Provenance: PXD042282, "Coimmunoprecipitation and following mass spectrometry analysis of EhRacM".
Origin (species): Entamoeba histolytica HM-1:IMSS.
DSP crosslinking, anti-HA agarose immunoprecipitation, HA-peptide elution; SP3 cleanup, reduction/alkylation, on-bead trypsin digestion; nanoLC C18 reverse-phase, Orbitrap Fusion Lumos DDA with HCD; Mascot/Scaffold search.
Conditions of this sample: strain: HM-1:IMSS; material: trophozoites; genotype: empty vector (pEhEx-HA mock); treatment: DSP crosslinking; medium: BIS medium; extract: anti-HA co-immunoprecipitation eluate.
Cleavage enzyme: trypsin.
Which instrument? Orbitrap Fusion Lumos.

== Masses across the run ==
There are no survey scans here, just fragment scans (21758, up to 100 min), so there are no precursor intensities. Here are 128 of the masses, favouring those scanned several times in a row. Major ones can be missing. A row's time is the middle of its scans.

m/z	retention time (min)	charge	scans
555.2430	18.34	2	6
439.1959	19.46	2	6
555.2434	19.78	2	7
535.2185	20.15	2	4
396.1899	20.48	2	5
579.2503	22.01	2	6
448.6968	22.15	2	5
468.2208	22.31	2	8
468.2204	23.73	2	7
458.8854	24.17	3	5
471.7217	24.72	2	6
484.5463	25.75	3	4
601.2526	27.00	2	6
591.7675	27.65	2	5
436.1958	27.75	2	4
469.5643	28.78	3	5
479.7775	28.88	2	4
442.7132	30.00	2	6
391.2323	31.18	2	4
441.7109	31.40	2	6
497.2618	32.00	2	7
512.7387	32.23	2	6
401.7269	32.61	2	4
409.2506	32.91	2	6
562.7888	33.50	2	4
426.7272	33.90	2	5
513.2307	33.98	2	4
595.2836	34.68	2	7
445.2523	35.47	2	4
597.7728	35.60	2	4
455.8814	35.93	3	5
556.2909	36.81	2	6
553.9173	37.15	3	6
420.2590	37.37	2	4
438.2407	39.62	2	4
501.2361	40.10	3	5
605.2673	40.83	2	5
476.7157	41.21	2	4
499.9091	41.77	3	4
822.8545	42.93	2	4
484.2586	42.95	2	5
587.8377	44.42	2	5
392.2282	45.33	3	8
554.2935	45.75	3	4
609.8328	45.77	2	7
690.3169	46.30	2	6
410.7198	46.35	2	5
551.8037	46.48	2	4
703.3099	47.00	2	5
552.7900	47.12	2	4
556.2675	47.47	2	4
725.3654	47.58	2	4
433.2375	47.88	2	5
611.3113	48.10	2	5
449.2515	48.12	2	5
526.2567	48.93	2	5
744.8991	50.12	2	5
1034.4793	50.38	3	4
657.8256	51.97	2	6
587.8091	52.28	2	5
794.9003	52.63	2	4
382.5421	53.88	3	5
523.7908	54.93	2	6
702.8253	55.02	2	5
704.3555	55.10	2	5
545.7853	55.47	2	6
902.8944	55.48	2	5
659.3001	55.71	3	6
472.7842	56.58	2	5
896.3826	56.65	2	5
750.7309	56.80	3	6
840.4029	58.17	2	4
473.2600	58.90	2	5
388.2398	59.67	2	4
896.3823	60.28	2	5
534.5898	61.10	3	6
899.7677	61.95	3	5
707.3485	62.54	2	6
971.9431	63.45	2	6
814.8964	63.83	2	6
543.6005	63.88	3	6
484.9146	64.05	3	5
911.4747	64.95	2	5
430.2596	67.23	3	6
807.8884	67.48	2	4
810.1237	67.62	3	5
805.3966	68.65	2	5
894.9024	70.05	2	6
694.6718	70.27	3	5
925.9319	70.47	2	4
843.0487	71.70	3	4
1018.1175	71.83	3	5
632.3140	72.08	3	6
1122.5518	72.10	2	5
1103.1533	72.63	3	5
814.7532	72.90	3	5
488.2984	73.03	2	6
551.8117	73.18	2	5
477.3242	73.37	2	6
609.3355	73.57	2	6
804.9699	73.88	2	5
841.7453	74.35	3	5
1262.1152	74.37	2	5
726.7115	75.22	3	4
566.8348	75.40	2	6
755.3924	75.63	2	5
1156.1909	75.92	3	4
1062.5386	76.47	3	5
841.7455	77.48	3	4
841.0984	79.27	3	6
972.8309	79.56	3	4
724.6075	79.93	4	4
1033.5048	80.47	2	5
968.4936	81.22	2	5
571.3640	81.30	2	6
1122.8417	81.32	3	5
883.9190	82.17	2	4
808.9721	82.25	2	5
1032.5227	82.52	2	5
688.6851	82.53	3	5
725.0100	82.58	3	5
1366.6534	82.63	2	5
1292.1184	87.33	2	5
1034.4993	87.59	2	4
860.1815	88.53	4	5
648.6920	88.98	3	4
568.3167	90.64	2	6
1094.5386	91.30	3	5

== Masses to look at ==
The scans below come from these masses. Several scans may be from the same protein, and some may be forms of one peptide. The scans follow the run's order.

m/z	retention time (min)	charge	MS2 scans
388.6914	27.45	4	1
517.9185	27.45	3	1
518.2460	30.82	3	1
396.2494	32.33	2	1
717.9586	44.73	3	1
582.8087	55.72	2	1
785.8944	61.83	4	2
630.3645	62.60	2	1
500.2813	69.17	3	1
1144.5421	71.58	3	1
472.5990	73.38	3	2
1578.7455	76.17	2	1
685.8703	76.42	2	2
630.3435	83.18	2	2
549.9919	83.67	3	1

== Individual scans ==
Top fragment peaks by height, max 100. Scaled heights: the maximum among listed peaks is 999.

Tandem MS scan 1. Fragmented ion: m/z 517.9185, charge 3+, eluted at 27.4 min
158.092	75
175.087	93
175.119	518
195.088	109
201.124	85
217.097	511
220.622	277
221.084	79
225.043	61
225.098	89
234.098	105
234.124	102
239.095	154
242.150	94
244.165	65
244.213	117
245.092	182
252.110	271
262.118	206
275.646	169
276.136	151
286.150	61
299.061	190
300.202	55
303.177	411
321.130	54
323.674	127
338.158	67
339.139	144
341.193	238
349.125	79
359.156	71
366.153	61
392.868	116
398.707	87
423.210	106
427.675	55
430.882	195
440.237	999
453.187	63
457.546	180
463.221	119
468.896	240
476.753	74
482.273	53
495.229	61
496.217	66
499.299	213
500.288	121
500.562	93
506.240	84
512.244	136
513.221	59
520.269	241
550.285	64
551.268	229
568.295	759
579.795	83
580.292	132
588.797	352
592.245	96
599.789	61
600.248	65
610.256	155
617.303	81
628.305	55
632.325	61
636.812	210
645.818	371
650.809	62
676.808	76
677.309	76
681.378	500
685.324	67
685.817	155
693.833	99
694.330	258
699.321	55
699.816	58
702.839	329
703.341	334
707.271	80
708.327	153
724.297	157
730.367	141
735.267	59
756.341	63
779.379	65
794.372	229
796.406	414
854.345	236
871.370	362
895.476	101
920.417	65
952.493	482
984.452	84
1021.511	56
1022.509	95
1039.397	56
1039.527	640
Call: FNGGHSGVDIQHQR, 99%
Protein: Aminoacyl-histidine dipeptidase, putative (EHI_042170, C4M4H1)
Assigned peaks: y3 at 440.237, y4 at 568.295, y9 at 1039.527, y1 at 175.119, y5 at 681.378, y8 at 952.493, y6 at 796.406, y2 at 303.177, y12²⁺ at 645.818, b9 at 871.370, y10²⁺ at 588.797, y13²⁺ M+1 at 703.341, y13²⁺ at 702.839, y3²⁺ at 220.622, internal GGH at 252.110, y13-NH3²⁺ at 694.330, y9²⁺ at 520.269, y13³⁺ at 468.896, y5²⁺ at 341.193, b9-NH3 at 854.345, y4-NH3 at 551.268, y12-H2O²⁺ at 636.812, b2 at 262.118, y12³⁺ at 430.882, b2-NH3 at 245.092, y4-NH3²⁺ at 276.136, internal GGHS at 339.139, precursor-NH3³⁺ at 512.244, internal GH at 195.088, y3-NH3 at 423.210, a2 at 234.124, y7 at 895.476, y13-H2O²⁺ at 693.833, y9-NH3 at 1022.509, internal IQ at 242.150, internal HS at 225.098, y6²⁺ at 398.707, b10 at 984.452, y10-H2O²⁺ at 579.795, y11²⁺ at 617.303, y1-NH3 at 158.092, y8²⁺ at 476.753, internal SGVD at 359.156, b6 at 600.248, y6-NH3 at 779.379, y4-H2O at 550.285, b8 at 756.341, y2-NH3 at 286.150, internal NGGH at 366.153, b5 at 513.221, y9-H2O at 1021.511, b9-NH3²⁺ at 427.675

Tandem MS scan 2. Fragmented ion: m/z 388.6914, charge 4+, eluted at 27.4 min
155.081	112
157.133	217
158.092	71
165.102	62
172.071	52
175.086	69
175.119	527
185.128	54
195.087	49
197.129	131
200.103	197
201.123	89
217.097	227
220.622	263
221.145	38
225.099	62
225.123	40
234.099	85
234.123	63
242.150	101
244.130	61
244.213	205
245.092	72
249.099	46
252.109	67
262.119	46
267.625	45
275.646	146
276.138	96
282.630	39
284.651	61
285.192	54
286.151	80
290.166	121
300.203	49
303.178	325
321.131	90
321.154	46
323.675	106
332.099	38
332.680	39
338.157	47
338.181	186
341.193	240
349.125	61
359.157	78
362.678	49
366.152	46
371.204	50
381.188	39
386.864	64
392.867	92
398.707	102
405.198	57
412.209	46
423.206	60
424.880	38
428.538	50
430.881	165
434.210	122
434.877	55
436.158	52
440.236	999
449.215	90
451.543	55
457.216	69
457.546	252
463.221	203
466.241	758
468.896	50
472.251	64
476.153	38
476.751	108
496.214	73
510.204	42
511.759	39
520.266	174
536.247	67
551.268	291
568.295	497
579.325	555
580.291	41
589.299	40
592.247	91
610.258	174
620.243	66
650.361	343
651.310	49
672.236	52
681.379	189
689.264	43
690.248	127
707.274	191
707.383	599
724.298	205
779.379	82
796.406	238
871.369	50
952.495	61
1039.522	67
Same neutral mass as scan 1, at another charge and at about the same time. Shared peaks include that scan's y6, y6²⁺, y8, y8²⁺, y9, y9²⁺, y12³⁺ and y13³⁺.
Call: FNGGHSGVDIQHQR, 99%
Protein: Aminoacyl-histidine dipeptidase, putative (EHI_042170, C4M4H1)
Assigned peaks: y3 at 440.236, y1 at 175.119, y4 at 568.295, y2 at 303.178, y4-NH3 at 551.268, y3²⁺ at 220.622, y5²⁺ at 341.193, y6 at 796.406, y5 at 681.379, y9²⁺ at 520.266, y12³⁺ at 430.881, y8²⁺ at 476.751, y6²⁺ at 398.707, y4-NH3²⁺ at 276.138, y10³⁺ at 392.867, y6-NH3 at 779.379, y2-NH3 at 286.151, internal SGVD at 359.157, b2-NH3 at 245.092, y1-NH3 at 158.092, y9 at 1039.522, internal GGH at 252.109, a2 at 234.123, internal SGV at 244.130, y4²⁺ at 284.651, y8 at 952.495, y3-NH3 at 423.206, y13³⁺ at 468.896, b9 at 871.369, b2 at 262.119, internal NGGH at 366.152, internal HSGV at 381.188, y9-NH3²⁺ at 511.759, y5-NH3²⁺ at 332.680

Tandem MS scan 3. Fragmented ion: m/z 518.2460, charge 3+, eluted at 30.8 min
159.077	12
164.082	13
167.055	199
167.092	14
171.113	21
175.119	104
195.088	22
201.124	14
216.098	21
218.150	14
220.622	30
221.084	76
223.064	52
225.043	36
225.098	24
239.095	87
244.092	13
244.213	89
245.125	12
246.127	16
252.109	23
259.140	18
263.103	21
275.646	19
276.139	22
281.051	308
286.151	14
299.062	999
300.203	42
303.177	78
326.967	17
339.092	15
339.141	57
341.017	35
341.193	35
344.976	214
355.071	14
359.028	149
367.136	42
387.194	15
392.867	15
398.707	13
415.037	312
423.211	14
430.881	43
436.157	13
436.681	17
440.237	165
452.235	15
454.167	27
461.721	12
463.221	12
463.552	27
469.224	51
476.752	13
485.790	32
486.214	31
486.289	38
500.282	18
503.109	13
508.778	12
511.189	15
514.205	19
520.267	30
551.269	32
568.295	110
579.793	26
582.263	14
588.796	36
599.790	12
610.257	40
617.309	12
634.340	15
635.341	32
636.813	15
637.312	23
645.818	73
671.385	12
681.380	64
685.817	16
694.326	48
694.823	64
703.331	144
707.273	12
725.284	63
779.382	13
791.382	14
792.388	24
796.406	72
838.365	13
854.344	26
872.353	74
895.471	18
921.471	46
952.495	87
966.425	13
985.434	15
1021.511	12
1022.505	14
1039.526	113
Relative to scan 2, this peptide measures about 0.98 Da heavier. The peaks in common include scan 2's y5²⁺, y6, y6²⁺, y8, y8²⁺, y9, y9²⁺ and y12³⁺. Moved by the same mass, divided by the ion's charge: that scan's b2 to 263.103, b9 to 872.353, y13³⁺ to 469.224.
Call: FN(+0.98)GGHSGVDIQHQR, 99%
Protein: Aminoacyl-histidine dipeptidase, putative (EHI_042170, C4M4H1)
Assigned peaks: y3 at 440.237, y13²⁺ at 703.331, y9 at 1039.526, y4 at 568.295, y1 at 175.119, y8 at 952.495, y2 at 303.177, b9 at 872.353, y12²⁺ at 645.818, y6 at 796.406, y13-NH3²⁺ at 694.823, y5 at 681.380, internal GGHS at 339.141, y13³⁺ at 469.224, y13-H2O²⁺ at 694.326, y12³⁺ at 430.881, internal N(+0.98)GGH at 367.136, y10²⁺ at 588.796, y5²⁺ at 341.193, y4-NH3 at 551.269, y9²⁺ at 520.267, y3²⁺ at 220.622, y10-H2O²⁺ at 579.793, b9-H2O at 854.344, internal GGH at 252.109, y12-NH3²⁺ at 637.312, y4-NH3²⁺ at 276.139, b2 at 263.103, b5 at 514.205, y7 at 895.471, b9²⁺ at 436.681, y12-H2O²⁺ at 636.813, b10 at 985.434, y9-NH3 at 1022.505, y2-NH3 at 286.151, y3-NH3 at 423.211, y6²⁺ at 398.707, y8²⁺ at 476.752, y6-NH3 at 779.382, y9-H2O at 1021.511, y11²⁺ at 617.309

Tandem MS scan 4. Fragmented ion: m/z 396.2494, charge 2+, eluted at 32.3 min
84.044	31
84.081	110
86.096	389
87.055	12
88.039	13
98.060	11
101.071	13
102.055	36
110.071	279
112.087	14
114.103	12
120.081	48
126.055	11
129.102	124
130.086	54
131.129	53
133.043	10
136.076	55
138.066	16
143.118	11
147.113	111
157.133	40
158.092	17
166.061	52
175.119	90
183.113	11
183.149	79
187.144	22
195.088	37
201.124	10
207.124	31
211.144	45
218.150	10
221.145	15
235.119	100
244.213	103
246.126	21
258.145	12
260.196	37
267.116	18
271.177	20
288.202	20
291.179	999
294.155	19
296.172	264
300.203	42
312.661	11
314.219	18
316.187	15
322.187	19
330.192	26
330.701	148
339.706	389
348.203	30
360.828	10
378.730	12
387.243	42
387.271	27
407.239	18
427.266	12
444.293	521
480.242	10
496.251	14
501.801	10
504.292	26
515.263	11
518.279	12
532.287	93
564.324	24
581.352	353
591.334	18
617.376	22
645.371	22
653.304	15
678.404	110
Call: LPHGVLR, 99%
Protein: Aminoacyl-histidine dipeptidase, putative (EHI_042170, C4M4H1)
Assigned peaks: y5²⁺ at 291.179, y4 at 444.293, y6²⁺ at 339.706, Imm-L/I at 86.096, y5 at 581.352, Imm-H at 110.071, y6 at 678.404, internal PH at 235.119, y1 at 175.119, a2 at 183.149, b2 at 211.144, precursor-H2O²⁺ at 387.243, internal HG at 195.088, internal PH-CO at 207.124, b3 at 348.203, y3 at 387.271, b3-H2O at 330.192, b5 at 504.292, y5-NH3 at 564.324, b6 at 617.376, y2-NH3 at 271.177, y2 at 288.202, internal HGV at 294.155, internal HGVL at 407.239, y1-NH3 at 158.092, Imm-R-NH3 at 112.087, y4-NH3 at 427.266

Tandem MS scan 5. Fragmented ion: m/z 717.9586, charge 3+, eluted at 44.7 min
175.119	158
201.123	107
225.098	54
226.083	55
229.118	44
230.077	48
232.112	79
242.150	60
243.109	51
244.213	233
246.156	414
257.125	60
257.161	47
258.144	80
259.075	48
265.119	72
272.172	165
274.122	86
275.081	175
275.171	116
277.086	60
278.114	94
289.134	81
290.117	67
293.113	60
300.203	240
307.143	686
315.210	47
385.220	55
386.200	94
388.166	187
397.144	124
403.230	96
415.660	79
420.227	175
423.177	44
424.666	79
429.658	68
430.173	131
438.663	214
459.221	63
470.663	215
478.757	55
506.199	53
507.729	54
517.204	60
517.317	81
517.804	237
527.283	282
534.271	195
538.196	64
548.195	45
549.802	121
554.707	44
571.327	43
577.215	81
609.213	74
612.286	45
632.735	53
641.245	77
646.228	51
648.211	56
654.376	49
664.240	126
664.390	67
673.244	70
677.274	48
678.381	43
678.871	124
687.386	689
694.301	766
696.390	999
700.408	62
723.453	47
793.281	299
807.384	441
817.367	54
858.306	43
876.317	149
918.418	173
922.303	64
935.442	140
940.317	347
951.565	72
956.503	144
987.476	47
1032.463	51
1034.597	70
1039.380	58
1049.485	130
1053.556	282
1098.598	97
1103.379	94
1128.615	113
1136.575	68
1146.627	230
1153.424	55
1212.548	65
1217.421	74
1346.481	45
Call: YEHSM(+15.99)EM(+15.99)YNQLC(+57.02)NIC(+57.02)K, 99%
Protein: Aminoacyl-histidine dipeptidase, putative (EHI_042170, C4M4H1)
Assigned peaks: y5 at 694.301, y2 at 307.143, y6 at 807.384, b7 at 940.317, b6 at 793.281, b7²⁺ at 470.663, y4 at 534.271, internal LC(+57.02)N at 388.166, y3 at 420.227, y7-NH3 at 918.418, b7-CH4SO at 876.317, y7 at 935.442, b3 at 430.173, y8 at 1049.485, b5 at 664.240, b6²⁺ at 397.144, b8 at 1103.379, y2-H2O at 289.134, b9 at 1217.421, b9²⁺ at 609.213, a2 at 265.119, b10²⁺ at 673.244, y2-NH3 at 290.117, y9 at 1212.548, b7-H2O at 922.303, b2 at 293.113, b4 at 517.204, b8-CH4SO at 1039.380, b9-CH4SO at 1153.424, b5-H2O at 646.228, y8-NH3 at 1032.463, y5-NH3 at 677.274, internal C(+57.02)NIC(+57.02) at 548.195, b13-NH3²⁺ at 858.306

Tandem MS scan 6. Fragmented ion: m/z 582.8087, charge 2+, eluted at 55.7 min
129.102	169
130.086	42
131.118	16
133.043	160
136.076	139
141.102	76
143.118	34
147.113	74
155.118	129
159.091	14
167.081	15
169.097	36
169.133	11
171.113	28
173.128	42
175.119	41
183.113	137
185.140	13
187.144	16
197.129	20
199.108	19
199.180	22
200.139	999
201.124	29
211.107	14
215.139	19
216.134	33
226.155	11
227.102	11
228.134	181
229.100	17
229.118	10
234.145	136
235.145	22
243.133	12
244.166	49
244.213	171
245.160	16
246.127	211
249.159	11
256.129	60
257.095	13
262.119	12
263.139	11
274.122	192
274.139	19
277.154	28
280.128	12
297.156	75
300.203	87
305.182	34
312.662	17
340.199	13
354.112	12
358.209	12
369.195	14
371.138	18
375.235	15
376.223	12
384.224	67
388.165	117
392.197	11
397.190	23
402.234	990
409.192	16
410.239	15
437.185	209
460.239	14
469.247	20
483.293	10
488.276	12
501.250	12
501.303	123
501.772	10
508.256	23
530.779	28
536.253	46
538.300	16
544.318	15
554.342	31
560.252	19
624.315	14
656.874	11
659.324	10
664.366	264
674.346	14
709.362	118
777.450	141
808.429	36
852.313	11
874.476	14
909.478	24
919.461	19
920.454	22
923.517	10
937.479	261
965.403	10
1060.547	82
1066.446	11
Call: NIC(+57.02)IYVPASK, 99%
Protein: Aminoacyl-histidine dipeptidase, putative (EHI_042170, C4M4H1)
Assigned peaks: a2 at 200.139, y4 at 402.234, y6 at 664.366, y8 at 937.479, internal IC(+57.02)-CO at 246.127, internal C(+57.02)IY at 437.185, internal IC(+57.02) at 274.122, b2 at 228.134, y1-H2O at 129.102, Imm-C(cam) at 133.043, y7 at 777.450, Imm-Y at 136.076, y2 at 234.145, y5 at 501.303, b3 at 388.165, internal PA-CO at 141.102, y1 at 147.113, y4-H2O at 384.224, internal PAS at 256.129, internal C(+57.02)IYV at 536.253, y1-NH3 at 130.086, internal PA at 169.097, y3 at 305.182, y2-H2O at 216.134, internal IY at 277.154, y8-NH3 at 920.454, internal YV-CO at 235.145, y8²⁺ at 469.247, internal VP at 197.129, y8-H2O at 919.461, b3-NH3 at 371.138, y8-H2O²⁺ at 460.239, b2-NH3 at 211.107, b4 at 501.250, internal IYV at 376.223, internal IY-CO at 249.159, internal VP-CO at 169.133, internal YV at 263.139, y5-H2O at 483.293

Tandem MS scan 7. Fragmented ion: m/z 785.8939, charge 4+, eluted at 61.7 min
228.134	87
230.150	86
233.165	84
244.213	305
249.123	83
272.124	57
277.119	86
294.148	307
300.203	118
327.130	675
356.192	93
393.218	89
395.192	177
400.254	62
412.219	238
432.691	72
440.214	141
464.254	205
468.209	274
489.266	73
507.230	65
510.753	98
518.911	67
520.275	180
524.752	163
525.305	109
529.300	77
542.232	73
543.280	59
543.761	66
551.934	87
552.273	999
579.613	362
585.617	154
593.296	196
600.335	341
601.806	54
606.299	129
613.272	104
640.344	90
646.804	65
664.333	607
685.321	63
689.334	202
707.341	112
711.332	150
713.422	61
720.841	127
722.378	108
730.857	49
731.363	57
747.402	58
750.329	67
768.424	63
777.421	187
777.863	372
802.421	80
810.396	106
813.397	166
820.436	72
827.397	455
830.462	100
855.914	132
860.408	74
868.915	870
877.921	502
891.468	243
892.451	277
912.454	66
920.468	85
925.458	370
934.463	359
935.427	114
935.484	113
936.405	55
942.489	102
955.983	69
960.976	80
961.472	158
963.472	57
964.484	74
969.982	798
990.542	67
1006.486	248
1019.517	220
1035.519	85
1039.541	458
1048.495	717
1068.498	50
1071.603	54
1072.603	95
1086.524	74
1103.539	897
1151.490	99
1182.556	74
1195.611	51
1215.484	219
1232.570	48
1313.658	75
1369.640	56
Call: FEAGHAHNAIPSHANVTIAVPNDIAEAVM(+15.99)K, 99%
Protein: Aminoacyl-histidine dipeptidase, putative (EHI_042170, C4M4H1)
Assigned peaks: y10²⁺ at 552.273, y10 at 1103.539, b17-H2O²⁺ at 868.915, b19²⁺ at 969.982, b10 at 1048.495, internal PND at 327.130, y6 at 664.333, b17²⁺ at 877.921, y10-CH4SO at 1039.541, b16²⁺ at 827.397, b15²⁺ at 777.863, b18-H2O²⁺ at 925.458, b18²⁺ at 934.463, y6-CH4SO at 600.335, y2 at 294.148, y8 at 892.451, b9²⁺ at 468.209, y9 at 1006.486, b20²⁺ at 1019.517, y4 at 464.254, y5 at 593.296, y7 at 777.421, y10-CH4SO²⁺ at 520.275, b10²⁺ at 524.752, b19-NH3²⁺ at 961.472, b17³⁺ at 585.617, internal PNDI at 440.214, internal PSHANV at 606.299, b14²⁺ at 720.841, b6 at 613.272, y9-CH4SO at 942.489, y3 at 393.218, b16³⁺ at 551.934, y2-CH4SO at 230.150, b2 at 277.119, a2 at 249.123, b19-H2O²⁺ at 960.976, y5-CH4SO at 529.300, b5 at 542.232, b8²⁺ at 432.691, b7 at 750.329, b15³⁺ at 518.911, y10-NH3²⁺ at 543.761, internal PSHAN at 507.230, b13²⁺ at 685.321, y4-CH4SO at 400.254, y7-CH4SO at 713.422, internal AEA at 272.124, b13 at 1369.640, y11²⁺ at 601.806, b12 at 1232.570

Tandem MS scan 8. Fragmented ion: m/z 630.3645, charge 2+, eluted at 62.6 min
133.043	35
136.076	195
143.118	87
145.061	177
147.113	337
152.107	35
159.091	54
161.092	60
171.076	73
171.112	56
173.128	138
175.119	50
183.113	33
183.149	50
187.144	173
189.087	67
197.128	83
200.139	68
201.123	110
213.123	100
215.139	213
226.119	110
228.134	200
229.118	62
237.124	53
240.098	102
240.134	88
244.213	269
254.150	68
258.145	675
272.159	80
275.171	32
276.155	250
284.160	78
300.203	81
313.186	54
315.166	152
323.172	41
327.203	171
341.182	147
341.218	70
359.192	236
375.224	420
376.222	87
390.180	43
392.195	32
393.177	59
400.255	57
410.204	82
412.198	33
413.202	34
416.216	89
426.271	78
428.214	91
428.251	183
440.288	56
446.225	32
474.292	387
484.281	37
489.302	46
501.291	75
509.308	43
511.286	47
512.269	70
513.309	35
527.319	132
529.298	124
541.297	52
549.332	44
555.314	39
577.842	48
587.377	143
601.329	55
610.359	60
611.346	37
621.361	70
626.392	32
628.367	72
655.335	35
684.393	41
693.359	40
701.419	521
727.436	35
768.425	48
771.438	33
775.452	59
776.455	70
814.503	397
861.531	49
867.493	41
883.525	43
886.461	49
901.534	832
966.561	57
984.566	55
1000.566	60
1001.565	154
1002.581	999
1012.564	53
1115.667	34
Call: SGLTSINIVVEK, 99%
Protein: Aminoacyl-histidine dipeptidase, putative (EHI_042170, C4M4H1)
Assigned peaks: y9 at 1002.581, y8 at 901.534, b3 at 258.145, y6 at 701.419, y3 at 375.224, y7 at 814.503, y4 at 474.292, y1 at 147.113, y2 at 276.155, b4 at 359.192, internal LT at 215.139, internal IN at 228.134, internal SINI at 428.251, b2 at 145.061, internal LT-CO at 187.144, internal NIV at 327.203, internal SIN at 315.166, b4-H2O at 341.182, y5 at 587.377, internal SI-CO at 173.128, internal SI at 201.123, b5-H2O at 428.214, internal TSIN at 416.216, b3-H2O at 240.134, internal GL-CO at 143.118, internal LT-H2O at 197.128, internal GLT at 272.159, internal NIVV at 426.271, internal TS-H2O at 171.076, internal INI at 341.218, precursor-H2O²⁺ at 621.361, internal IN-CO at 200.139, internal GLT-H2O at 254.150, internal TS at 189.087, internal VE at 229.118, internal TS-CO at 161.092, b10-H2O at 966.561, internal GL at 171.112, internal INIV at 440.288, b10 at 984.566, b6-H2O at 541.297, b8-H2O at 768.425, y11-H2O²⁺ at 577.842, y10-H2O²⁺ at 549.332, y8-H2O at 883.525, y6-NH3 at 684.393, b9-H2O at 867.493, b7-H2O at 655.335, y10 at 1115.667, internal SI-H2O at 183.113, b5 at 446.225

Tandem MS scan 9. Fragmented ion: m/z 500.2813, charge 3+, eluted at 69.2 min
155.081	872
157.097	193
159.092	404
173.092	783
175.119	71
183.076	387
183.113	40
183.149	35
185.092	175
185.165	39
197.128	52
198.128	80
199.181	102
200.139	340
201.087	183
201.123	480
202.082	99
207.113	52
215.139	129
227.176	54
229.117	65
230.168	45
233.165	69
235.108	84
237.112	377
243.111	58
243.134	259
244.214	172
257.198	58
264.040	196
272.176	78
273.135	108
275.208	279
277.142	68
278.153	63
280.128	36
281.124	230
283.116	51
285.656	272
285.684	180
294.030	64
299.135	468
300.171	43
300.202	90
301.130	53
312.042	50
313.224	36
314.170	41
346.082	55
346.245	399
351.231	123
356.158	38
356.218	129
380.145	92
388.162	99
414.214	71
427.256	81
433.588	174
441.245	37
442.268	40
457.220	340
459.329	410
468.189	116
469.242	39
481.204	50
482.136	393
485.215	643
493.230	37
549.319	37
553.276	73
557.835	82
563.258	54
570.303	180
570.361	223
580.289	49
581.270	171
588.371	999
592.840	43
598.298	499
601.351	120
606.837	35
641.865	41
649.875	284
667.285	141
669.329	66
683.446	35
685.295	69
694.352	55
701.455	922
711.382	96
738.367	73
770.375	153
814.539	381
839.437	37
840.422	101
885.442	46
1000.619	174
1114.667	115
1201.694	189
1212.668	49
Call: EAPSNWLIEIAKK, 99%
Protein: Aminoacyl-histidine dipeptidase, putative (EHI_042170, C4M4H1)
Assigned peaks: y5 at 588.371, y6 at 701.455, a2 at 173.092, internal PSNW at 485.215, internal PSNWL at 598.298, internal PSN at 299.135, y4 at 459.329, Imm-W at 159.092, y3 at 346.245, b2-H2O at 183.076, y7 at 814.539, internal AK at 200.139, y11²⁺ at 649.875, y2 at 275.208, internal IE at 243.134, internal PSN-H2O at 281.124, y5-H2O at 570.361, internal PS-CO at 157.097, y10 at 1201.694, b2 at 201.087, y5-H2O²⁺ at 285.684, internal PS at 185.092, y11³⁺ at 433.588, y8 at 1000.619, b6-H2O at 667.285, internal IE-CO at 215.139, internal LIE at 356.218, y6²⁺ at 351.231, y10²⁺ at 601.351, y9 at 1114.667, internal NW-CO at 273.135, internal LI-CO at 199.181, internal SNW at 388.162, internal SN at 202.082, internal PSNWLI at 711.382, y9²⁺ at 557.835, internal IEIA at 427.256, internal WL-CO at 272.176, internal NWL at 414.214, b6 at 685.295, y2-H2O at 257.198, internal LI at 227.176, internal NW at 301.130, b5-H2O at 481.204, y4²⁺ at 230.168, internal WL at 300.171, y10-NH3²⁺ at 592.840, internal EIA at 314.170, internal EIAK at 442.268, y9-NH3²⁺ at 549.319, internal IAK at 313.224, b3-H2O at 280.128, y6-H2O at 683.446

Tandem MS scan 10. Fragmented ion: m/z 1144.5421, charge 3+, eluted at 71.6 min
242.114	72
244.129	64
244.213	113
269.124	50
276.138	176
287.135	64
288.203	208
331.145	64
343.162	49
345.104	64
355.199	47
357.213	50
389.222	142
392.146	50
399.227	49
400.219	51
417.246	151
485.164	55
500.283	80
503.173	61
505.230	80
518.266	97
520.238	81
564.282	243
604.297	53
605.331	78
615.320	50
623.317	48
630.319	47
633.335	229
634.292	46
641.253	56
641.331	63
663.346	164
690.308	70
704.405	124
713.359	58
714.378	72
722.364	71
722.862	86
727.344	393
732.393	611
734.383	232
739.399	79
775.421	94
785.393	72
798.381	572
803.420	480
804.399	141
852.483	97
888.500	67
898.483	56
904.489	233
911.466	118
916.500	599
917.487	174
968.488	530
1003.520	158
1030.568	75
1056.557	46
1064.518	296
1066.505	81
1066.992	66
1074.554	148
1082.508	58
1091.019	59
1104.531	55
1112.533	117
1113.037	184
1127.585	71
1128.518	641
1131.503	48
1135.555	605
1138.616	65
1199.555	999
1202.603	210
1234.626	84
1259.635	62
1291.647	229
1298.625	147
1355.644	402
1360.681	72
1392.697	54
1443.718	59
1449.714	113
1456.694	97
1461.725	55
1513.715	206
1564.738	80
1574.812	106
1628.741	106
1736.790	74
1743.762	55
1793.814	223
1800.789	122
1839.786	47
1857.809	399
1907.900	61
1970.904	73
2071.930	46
Call: M(+15.99)KLEDGILSAQGTTLGGDDGTGVAC(+57.02)GLAYM(+15.99)ELR, 99%
Protein: Aminoacyl-histidine dipeptidase, putative (EHI_042170, C4M4H1)
Assigned peaks: y10 at 1199.555, y9 at 1128.518, y10-CH4SO at 1135.555, y6 at 798.381, y8 at 968.488, y12 at 1355.644, y18 at 1857.809, y5 at 727.344, y9-CH4SO at 1064.518, y4 at 564.282, y8-CH4SO at 904.489, y6-CH4SO at 734.383, y12-CH4SO at 1291.647, y18-CH4SO at 1793.814, b11 at 1202.603, y2 at 288.203, y14 at 1513.715, b2 at 276.138, y5-CH4SO at 663.346, b9 at 1003.520, y3 at 417.246, b10 at 1074.554, y11 at 1298.625, b3 at 389.222, y17 at 1800.789, y7 at 911.466, y14-CH4SO at 1449.714, b15 at 1574.812, y15 at 1628.741, b8-CH4SO at 852.483, y13 at 1456.694, b4 at 518.266, b14-H2O²⁺ M+1 at 722.862, y11-CH4SO at 1234.626, y15-CH4SO at 1564.738, y4-CH4SO at 500.283, b7-CH4SO at 739.399, y17-CH4SO at 1736.790, y19 at 1970.904, b7-H2O at 785.393, b13 at 1360.681, b14-H2O²⁺ at 722.364, b6 at 690.308, b11-CH4SO at 1138.616, internal GGDD at 345.104, internal VAC(+57.02) at 331.145, internal SAQ at 287.135, b12 at 1259.635, b14-H2O at 1443.718, y16 at 1743.762, b14 at 1461.725, y13-CH4SO at 1392.697, y3-NH3 at 400.219, internal SAQ-H2O at 269.124, internal LGGD at 343.162, internal DGIL at 399.227, y18-H2O at 1839.786, b12²⁺ at 630.319, y20 at 2071.930

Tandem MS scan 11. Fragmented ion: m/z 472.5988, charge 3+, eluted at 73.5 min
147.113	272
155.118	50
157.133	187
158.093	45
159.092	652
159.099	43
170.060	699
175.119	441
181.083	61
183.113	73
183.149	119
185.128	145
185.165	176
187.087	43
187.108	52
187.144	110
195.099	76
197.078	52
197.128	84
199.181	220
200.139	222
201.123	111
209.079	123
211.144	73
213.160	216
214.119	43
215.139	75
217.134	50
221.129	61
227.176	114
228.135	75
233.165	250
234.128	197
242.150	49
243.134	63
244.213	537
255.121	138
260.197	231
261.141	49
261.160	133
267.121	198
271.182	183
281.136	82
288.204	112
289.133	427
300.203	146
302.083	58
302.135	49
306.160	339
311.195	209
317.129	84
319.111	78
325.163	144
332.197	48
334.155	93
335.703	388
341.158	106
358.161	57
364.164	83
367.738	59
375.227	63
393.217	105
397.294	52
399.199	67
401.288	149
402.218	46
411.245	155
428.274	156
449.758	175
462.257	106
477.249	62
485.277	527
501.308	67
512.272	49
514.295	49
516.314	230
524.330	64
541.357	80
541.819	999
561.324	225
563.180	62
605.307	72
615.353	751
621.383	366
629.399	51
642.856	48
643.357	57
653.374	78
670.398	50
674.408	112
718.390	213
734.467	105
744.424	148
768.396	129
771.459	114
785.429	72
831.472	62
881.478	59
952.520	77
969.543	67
Call: WFLALDEIPRR, 99%
Protein: Aminoacyl-histidine dipeptidase, putative (EHI_042170, C4M4H1)
Assigned peaks: y9²⁺ at 541.819, y10²⁺ at 615.353, Imm-W at 159.092, y8²⁺ at 485.277, y1 at 175.119, y5²⁺ at 335.703, a2 at 306.160, y4²⁺ at 271.182, y7²⁺ at 449.758, y3 at 428.274, y3-NH3 at 411.245, y6-NH3 at 768.396, y6²⁺ at 393.217, b2 at 334.155, y4 at 541.357, y5-NH3 at 653.374, y8-NH3 at 952.520, y6 at 785.429, y8 at 969.543, y4-NH3 at 524.330, y7-NH3 at 881.478, internal LDE at 358.161, y5 at 670.398, internal FLA at 332.197, y1-NH3 at 158.093

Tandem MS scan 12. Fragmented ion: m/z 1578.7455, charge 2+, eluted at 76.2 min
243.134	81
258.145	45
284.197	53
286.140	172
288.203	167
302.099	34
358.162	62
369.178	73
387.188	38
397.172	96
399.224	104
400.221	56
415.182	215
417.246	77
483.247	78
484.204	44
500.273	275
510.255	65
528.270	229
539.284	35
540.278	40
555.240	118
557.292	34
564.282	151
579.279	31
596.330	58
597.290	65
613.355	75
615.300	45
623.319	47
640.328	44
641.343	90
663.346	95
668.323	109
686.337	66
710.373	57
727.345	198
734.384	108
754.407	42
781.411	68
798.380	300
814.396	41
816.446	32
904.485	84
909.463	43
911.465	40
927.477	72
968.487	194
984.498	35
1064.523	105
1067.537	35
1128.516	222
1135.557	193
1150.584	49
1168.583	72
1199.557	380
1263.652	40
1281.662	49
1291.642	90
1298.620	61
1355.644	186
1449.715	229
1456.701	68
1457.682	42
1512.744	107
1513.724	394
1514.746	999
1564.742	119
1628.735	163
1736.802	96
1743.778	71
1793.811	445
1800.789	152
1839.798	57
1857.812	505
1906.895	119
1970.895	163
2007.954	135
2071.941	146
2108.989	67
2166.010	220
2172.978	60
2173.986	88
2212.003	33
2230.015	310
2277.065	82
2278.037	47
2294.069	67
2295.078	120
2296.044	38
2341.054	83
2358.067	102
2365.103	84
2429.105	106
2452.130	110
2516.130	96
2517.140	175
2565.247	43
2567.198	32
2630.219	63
Against scan 10, this peptide measures about 275.13 Da lighter. Recurring here: that scan's y13, y14, y15, y16, y17, y18, y19 and y20. Moved by the same mass: scan 10's b4 to 243.134 (b2 here), b6 to 415.182 (b4 here), b11 to 927.477 (b9 here), b12 to 984.498 (b10 here).
Call: LEDGILSAQGTTLGGDDGTGVAC(+57.02)GLAYM(+15.99)ELR, 99%
Protein: Aminoacyl-histidine dipeptidase, putative (EHI_042170, C4M4H1)
Assigned peaks: y18 at 1857.812, y18-CH4SO at 1793.811, y14 at 1513.724, y10 at 1199.557, y22 at 2230.015, y6 at 798.380, a5 at 500.273, b5 at 528.270, y14-CH4SO at 1449.715, y9 at 1128.516, y22-CH4SO at 2166.010, b4 at 415.182, y5 at 727.345, y8 at 968.487, y10-CH4SO at 1135.557, y12 at 1355.644, y25 M+1 at 2517.140, internal DGI at 286.140, y2 at 288.203, y15 at 1628.735, y19 at 1970.895, y17 at 1800.789, y4 at 564.282, y20 at 2071.941, y20-CH4SO at 2007.954, y23-CH4SO M+1 at 2295.078, y15-CH4SO at 1564.742, y19-CH4SO at 1906.895, y25-CH4SO at 2452.130, y6-CH4SO at 734.384, y24 at 2429.105, y9-CH4SO at 1064.523, internal DGIL at 399.224, y23 at 2358.067, y25 at 2516.130, y17-CH4SO at 1736.802, b4-H2O at 397.172, y5-CH4SO at 663.346, y12-CH4SO at 1291.642, y21 M+1 at 2173.986, y8-CH4SO at 904.485, y24-CH4SO at 2365.103, b2 at 243.134, y3 at 417.246, b12-H2O at 1168.583, b9 at 927.477, y16 at 1743.778, y13 at 1456.701, b8-H2O at 781.411, y21-CH4SO at 2108.989, y23-CH4SO at 2294.069, b5-H2O at 510.255, b3 at 358.162, y11 at 1298.620, y21 at 2172.978, y18-H2O at 1839.798, b7-H2O at 710.373, y3-NH3 at 400.221, internal GIL at 284.197, b13-H2O at 1281.662, internal TGV at 258.145, b9-H2O at 909.463, y29²⁺ at 1457.682, y7 at 911.465, a4 at 387.188, b10 at 984.498, b11-H2O at 1067.537, internal EDG at 302.099, y22-H2O at 2212.003

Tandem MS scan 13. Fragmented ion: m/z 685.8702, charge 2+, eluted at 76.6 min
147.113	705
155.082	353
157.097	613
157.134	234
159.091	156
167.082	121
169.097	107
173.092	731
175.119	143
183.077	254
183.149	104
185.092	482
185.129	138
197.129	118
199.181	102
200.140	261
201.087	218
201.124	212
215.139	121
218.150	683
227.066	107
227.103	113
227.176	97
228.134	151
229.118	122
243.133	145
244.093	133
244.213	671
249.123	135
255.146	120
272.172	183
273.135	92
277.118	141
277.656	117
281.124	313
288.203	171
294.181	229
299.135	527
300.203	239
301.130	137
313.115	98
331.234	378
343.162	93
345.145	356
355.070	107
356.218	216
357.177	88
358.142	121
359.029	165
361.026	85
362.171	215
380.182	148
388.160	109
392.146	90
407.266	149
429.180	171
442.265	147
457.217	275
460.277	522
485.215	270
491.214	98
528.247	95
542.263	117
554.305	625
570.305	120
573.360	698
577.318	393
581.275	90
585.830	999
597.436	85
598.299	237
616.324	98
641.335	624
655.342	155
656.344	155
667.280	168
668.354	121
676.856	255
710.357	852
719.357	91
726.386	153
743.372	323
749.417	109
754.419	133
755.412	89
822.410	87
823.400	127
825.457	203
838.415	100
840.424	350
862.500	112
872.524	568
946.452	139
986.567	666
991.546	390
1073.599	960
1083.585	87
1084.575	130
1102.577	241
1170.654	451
Relative to scan 9, this peptide measures about 128.10 Da lighter. The peaks in common include that scan's b2. Moved by the same mass: that scan's y2 to 147.113 (y1 here), y3 to 218.150 (y2 here), y4 to 331.234 (y3 here), y5 to 460.277 (y4 here), y6 to 573.360 (y5 here).
Call: EAPSNWLIEIAK, 99%
Protein: Aminoacyl-histidine dipeptidase, putative (EHI_042170, C4M4H1)
Assigned peaks: y10²⁺ at 585.830, y9 at 1073.599, a2 at 173.092, y1 at 147.113, y5 at 573.360, y2 at 218.150, y8 at 986.567, y7 at 872.524, internal PSN at 299.135, y4 at 460.277, y10 at 1170.654, y10-NH3²⁺ at 577.318, y3 at 331.234, internal PSN-H2O at 281.124, internal PSNW at 485.215, y2-H2O at 200.140, b2-H2O at 183.077, internal PSNWL at 598.299, b2 at 201.087, internal LIE at 356.218, y2-NH3 at 201.124, b6-H2O at 667.280, Imm-W at 159.091, y4-H2O at 442.265, internal SNW at 388.160

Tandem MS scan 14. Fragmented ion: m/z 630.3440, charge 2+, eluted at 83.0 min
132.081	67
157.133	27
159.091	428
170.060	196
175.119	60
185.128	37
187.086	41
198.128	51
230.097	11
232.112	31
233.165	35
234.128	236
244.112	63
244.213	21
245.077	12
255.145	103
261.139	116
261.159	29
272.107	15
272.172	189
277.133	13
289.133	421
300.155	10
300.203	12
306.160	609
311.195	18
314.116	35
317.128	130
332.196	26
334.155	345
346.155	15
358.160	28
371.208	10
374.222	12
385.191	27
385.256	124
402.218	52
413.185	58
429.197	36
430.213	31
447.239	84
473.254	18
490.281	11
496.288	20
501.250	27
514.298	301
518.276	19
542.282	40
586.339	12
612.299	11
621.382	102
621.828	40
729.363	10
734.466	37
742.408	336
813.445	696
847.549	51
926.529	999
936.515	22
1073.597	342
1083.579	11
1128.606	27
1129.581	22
Relative to scan 11, the neutral mass is about 156.10 Da lighter. Shared peaks include that scan's b2 and y1. Shifted by that mass: scan 11's y3 to 272.172 (y2 here), y4 to 385.256 (y3 here), y5 to 514.298 (y4 here), y8 to 813.445 (y7 here).
Call: WFLALDEIPR, 99%
Protein: Aminoacyl-histidine dipeptidase, putative (EHI_042170, C4M4H1)
Assigned peaks: y8 at 926.529, y7 at 813.445, a2 at 306.160, Imm-W at 159.091, b2 at 334.155, y9 at 1073.597, y6 at 742.408, y4 at 514.298, y2 at 272.172, y3 at 385.256, y2-NH3 at 255.145, b3 at 447.239, y1 at 175.119, precursor-NH3²⁺ at 621.828, internal LA at 185.128, internal ALDE at 429.197, internal FL-CO at 233.165, internal FL at 261.159, internal LDE at 358.160, internal LA-CO at 157.133, internal FLA at 332.196, y4-H2O at 496.288, b4 at 518.276, internal DE at 245.077, y5-NH3 at 612.299, a4 at 490.281, internal ALD at 300.155

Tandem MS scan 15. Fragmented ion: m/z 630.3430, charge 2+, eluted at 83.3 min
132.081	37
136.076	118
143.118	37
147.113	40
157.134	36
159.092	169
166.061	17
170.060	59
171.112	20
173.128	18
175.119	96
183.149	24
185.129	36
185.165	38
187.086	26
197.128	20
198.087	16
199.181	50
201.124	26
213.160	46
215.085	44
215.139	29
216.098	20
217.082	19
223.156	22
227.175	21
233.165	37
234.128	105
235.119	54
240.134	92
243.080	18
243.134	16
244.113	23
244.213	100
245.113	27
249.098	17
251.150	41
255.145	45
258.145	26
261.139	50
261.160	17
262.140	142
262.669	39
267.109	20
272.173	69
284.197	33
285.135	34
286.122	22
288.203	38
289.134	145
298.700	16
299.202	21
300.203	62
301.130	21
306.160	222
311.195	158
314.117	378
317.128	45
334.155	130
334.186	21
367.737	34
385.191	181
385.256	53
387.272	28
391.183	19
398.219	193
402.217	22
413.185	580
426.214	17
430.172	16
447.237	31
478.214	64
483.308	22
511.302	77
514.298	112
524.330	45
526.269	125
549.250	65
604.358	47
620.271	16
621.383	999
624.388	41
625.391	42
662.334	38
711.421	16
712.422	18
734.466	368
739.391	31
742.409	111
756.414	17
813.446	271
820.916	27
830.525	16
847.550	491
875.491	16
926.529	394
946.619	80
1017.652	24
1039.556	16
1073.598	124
The same precursor as scan 14 and at about the same time. Shared peaks include scan 14's y1, y2, y3, y4, y6, y7, y8 and y9.
Call: WFLALDEIPR, 99%
Protein: Aminoacyl-histidine dipeptidase, putative (EHI_042170, C4M4H1)
Assigned peaks: y8 at 926.529, y7 at 813.446, a2 at 306.160, y7-H2O²⁺ at 398.219, Imm-W at 159.092, b2 at 334.155, y9 at 1073.598, y4 at 514.298, y6 at 742.409, y1 at 175.119, y2 at 272.173, y3 at 385.256, y2-NH3 at 255.145, b3 at 447.237
Likely co-fragmented peptide: LFHLLSQQEIEHYLVLASEKD, 4+, precursor 628.83. Ions: b2 at 261.160, y2 at 262.140, y3 at 391.183, y4 at 478.214, b4 at 511.302, y5 at 549.250, b5 at 624.388, y6 at 662.334, b6 at 711.421

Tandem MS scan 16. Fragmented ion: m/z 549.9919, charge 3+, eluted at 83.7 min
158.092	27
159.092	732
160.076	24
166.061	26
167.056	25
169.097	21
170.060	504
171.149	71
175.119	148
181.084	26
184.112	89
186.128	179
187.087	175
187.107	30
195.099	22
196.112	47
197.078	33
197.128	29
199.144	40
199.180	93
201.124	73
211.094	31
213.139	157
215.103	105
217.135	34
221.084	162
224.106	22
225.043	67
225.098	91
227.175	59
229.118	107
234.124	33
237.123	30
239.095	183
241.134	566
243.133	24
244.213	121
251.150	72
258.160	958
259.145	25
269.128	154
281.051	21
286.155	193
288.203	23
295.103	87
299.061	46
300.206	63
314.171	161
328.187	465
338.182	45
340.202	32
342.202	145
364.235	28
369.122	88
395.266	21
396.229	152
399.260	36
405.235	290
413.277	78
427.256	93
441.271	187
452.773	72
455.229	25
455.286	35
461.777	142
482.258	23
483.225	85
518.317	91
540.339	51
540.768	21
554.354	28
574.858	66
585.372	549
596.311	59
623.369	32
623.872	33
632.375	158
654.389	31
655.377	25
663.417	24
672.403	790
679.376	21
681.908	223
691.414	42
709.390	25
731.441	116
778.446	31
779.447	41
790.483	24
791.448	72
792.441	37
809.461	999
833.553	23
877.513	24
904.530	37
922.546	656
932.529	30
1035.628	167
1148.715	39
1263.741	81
Call: WVVDLIIHSPSLLR, 99%
Protein: Aminoacyl-histidine dipeptidase, putative (EHI_042170, C4M4H1)
Assigned peaks: y7 at 809.461, a2 at 258.160, y6 at 672.403, Imm-W at 159.092, y8 at 922.546, y5 at 585.372, internal VDL at 328.187, y7²⁺ at 405.235, y12²⁺ at 681.908, b2 at 286.155, internal VDLI at 441.271, y9 at 1035.628, internal VVD at 314.171, y11²⁺ at 632.375, y7-H2O²⁺ at 396.229, y1 at 175.119, internal DLI at 342.202, y8²⁺ at 461.777, y13²⁺ at 731.441, internal DL at 229.118, internal VD at 215.103, internal VVDL at 427.256, internal LI-CO at 199.180, internal HS at 225.098, y9²⁺ at 518.317, y11 at 1263.741, internal SL at 201.124, y7-H2O at 791.448, internal IH at 251.150, y8-H2O²⁺ at 452.773, internal VV-CO at 171.149, y10²⁺ at 574.858, internal LI at 227.175, internal IHS at 338.182, internal VV at 199.144, y10 at 1148.715, y7-NH3 at 792.441, y8-H2O at 904.530, internal DLII at 455.286, y11-H2O²⁺ M+1 at 623.872, y11-H2O²⁺ at 623.369, y6-H2O at 654.389, internal VD-CO at 187.107, internal IIH at 364.235, y1-NH3 at 158.092, y6-NH3 at 655.377, y2 at 288.203

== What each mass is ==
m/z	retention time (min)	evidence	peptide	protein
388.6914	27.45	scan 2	FNGGHSGVDIQHQR	Aminoacyl-histidine dipeptidase, putative (C4M4H1)
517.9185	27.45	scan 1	FNGGHSGVDIQHQR	Aminoacyl-histidine dipeptidase, putative (C4M4H1)
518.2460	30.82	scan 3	FN(+0.98)GGHSGVDIQHQR	Aminoacyl-histidine dipeptidase, putative (C4M4H1)
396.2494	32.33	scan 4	LPHGVLR	Aminoacyl-histidine dipeptidase, putative (C4M4H1)
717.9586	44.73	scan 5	YEHSM(+15.99)EM(+15.99)YNQLC(+57.02)NIC(+57.02)K	Aminoacyl-histidine dipeptidase, putative (C4M4H1)
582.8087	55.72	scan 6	NIC(+57.02)IYVPASK	Aminoacyl-histidine dipeptidase, putative (C4M4H1)
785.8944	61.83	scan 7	FEAGHAHNAIPSHANVTIAVPNDIAEAVM(+15.99)K	Aminoacyl-histidine dipeptidase, putative (C4M4H1)
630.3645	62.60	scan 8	SGLTSINIVVEK	Aminoacyl-histidine dipeptidase, putative (C4M4H1)
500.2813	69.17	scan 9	EAPSNWLIEIAKK	Aminoacyl-histidine dipeptidase, putative (C4M4H1)
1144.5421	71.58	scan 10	M(+15.99)KLEDGILSAQGTTLGGDDGTGVAC(+57.02)GLAYM(+15.99)ELR	Aminoacyl-histidine dipeptidase, putative (C4M4H1)
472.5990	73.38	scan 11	WFLALDEIPRR	Aminoacyl-histidine dipeptidase, putative (C4M4H1)
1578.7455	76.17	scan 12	LEDGILSAQGTTLGGDDGTGVAC(+57.02)GLAYM(+15.99)ELR	Aminoacyl-histidine dipeptidase, putative (C4M4H1)
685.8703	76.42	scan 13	EAPSNWLIEIAK	Aminoacyl-histidine dipeptidase, putative (C4M4H1)
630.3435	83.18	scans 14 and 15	WFLALDEIPR	Aminoacyl-histidine dipeptidase, putative (C4M4H1)
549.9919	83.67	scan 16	WVVDLIIHSPSLLR	Aminoacyl-histidine dipeptidase, putative (C4M4H1)

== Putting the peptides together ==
- Scans 1, 2, 3, 4, 5, 6, 7, 8, 9, 10, 11, 12, 13, 14, 15 and 16: 13 peptides of Aminoacyl-histidine dipeptidase, putative (EHI_042170, C4M4H1). These scans cover residues 9-24, 34-44, 49-61, 73-82, 117-149, 222-247, 253-266, 277-306 and 358-364 of its 516 residues.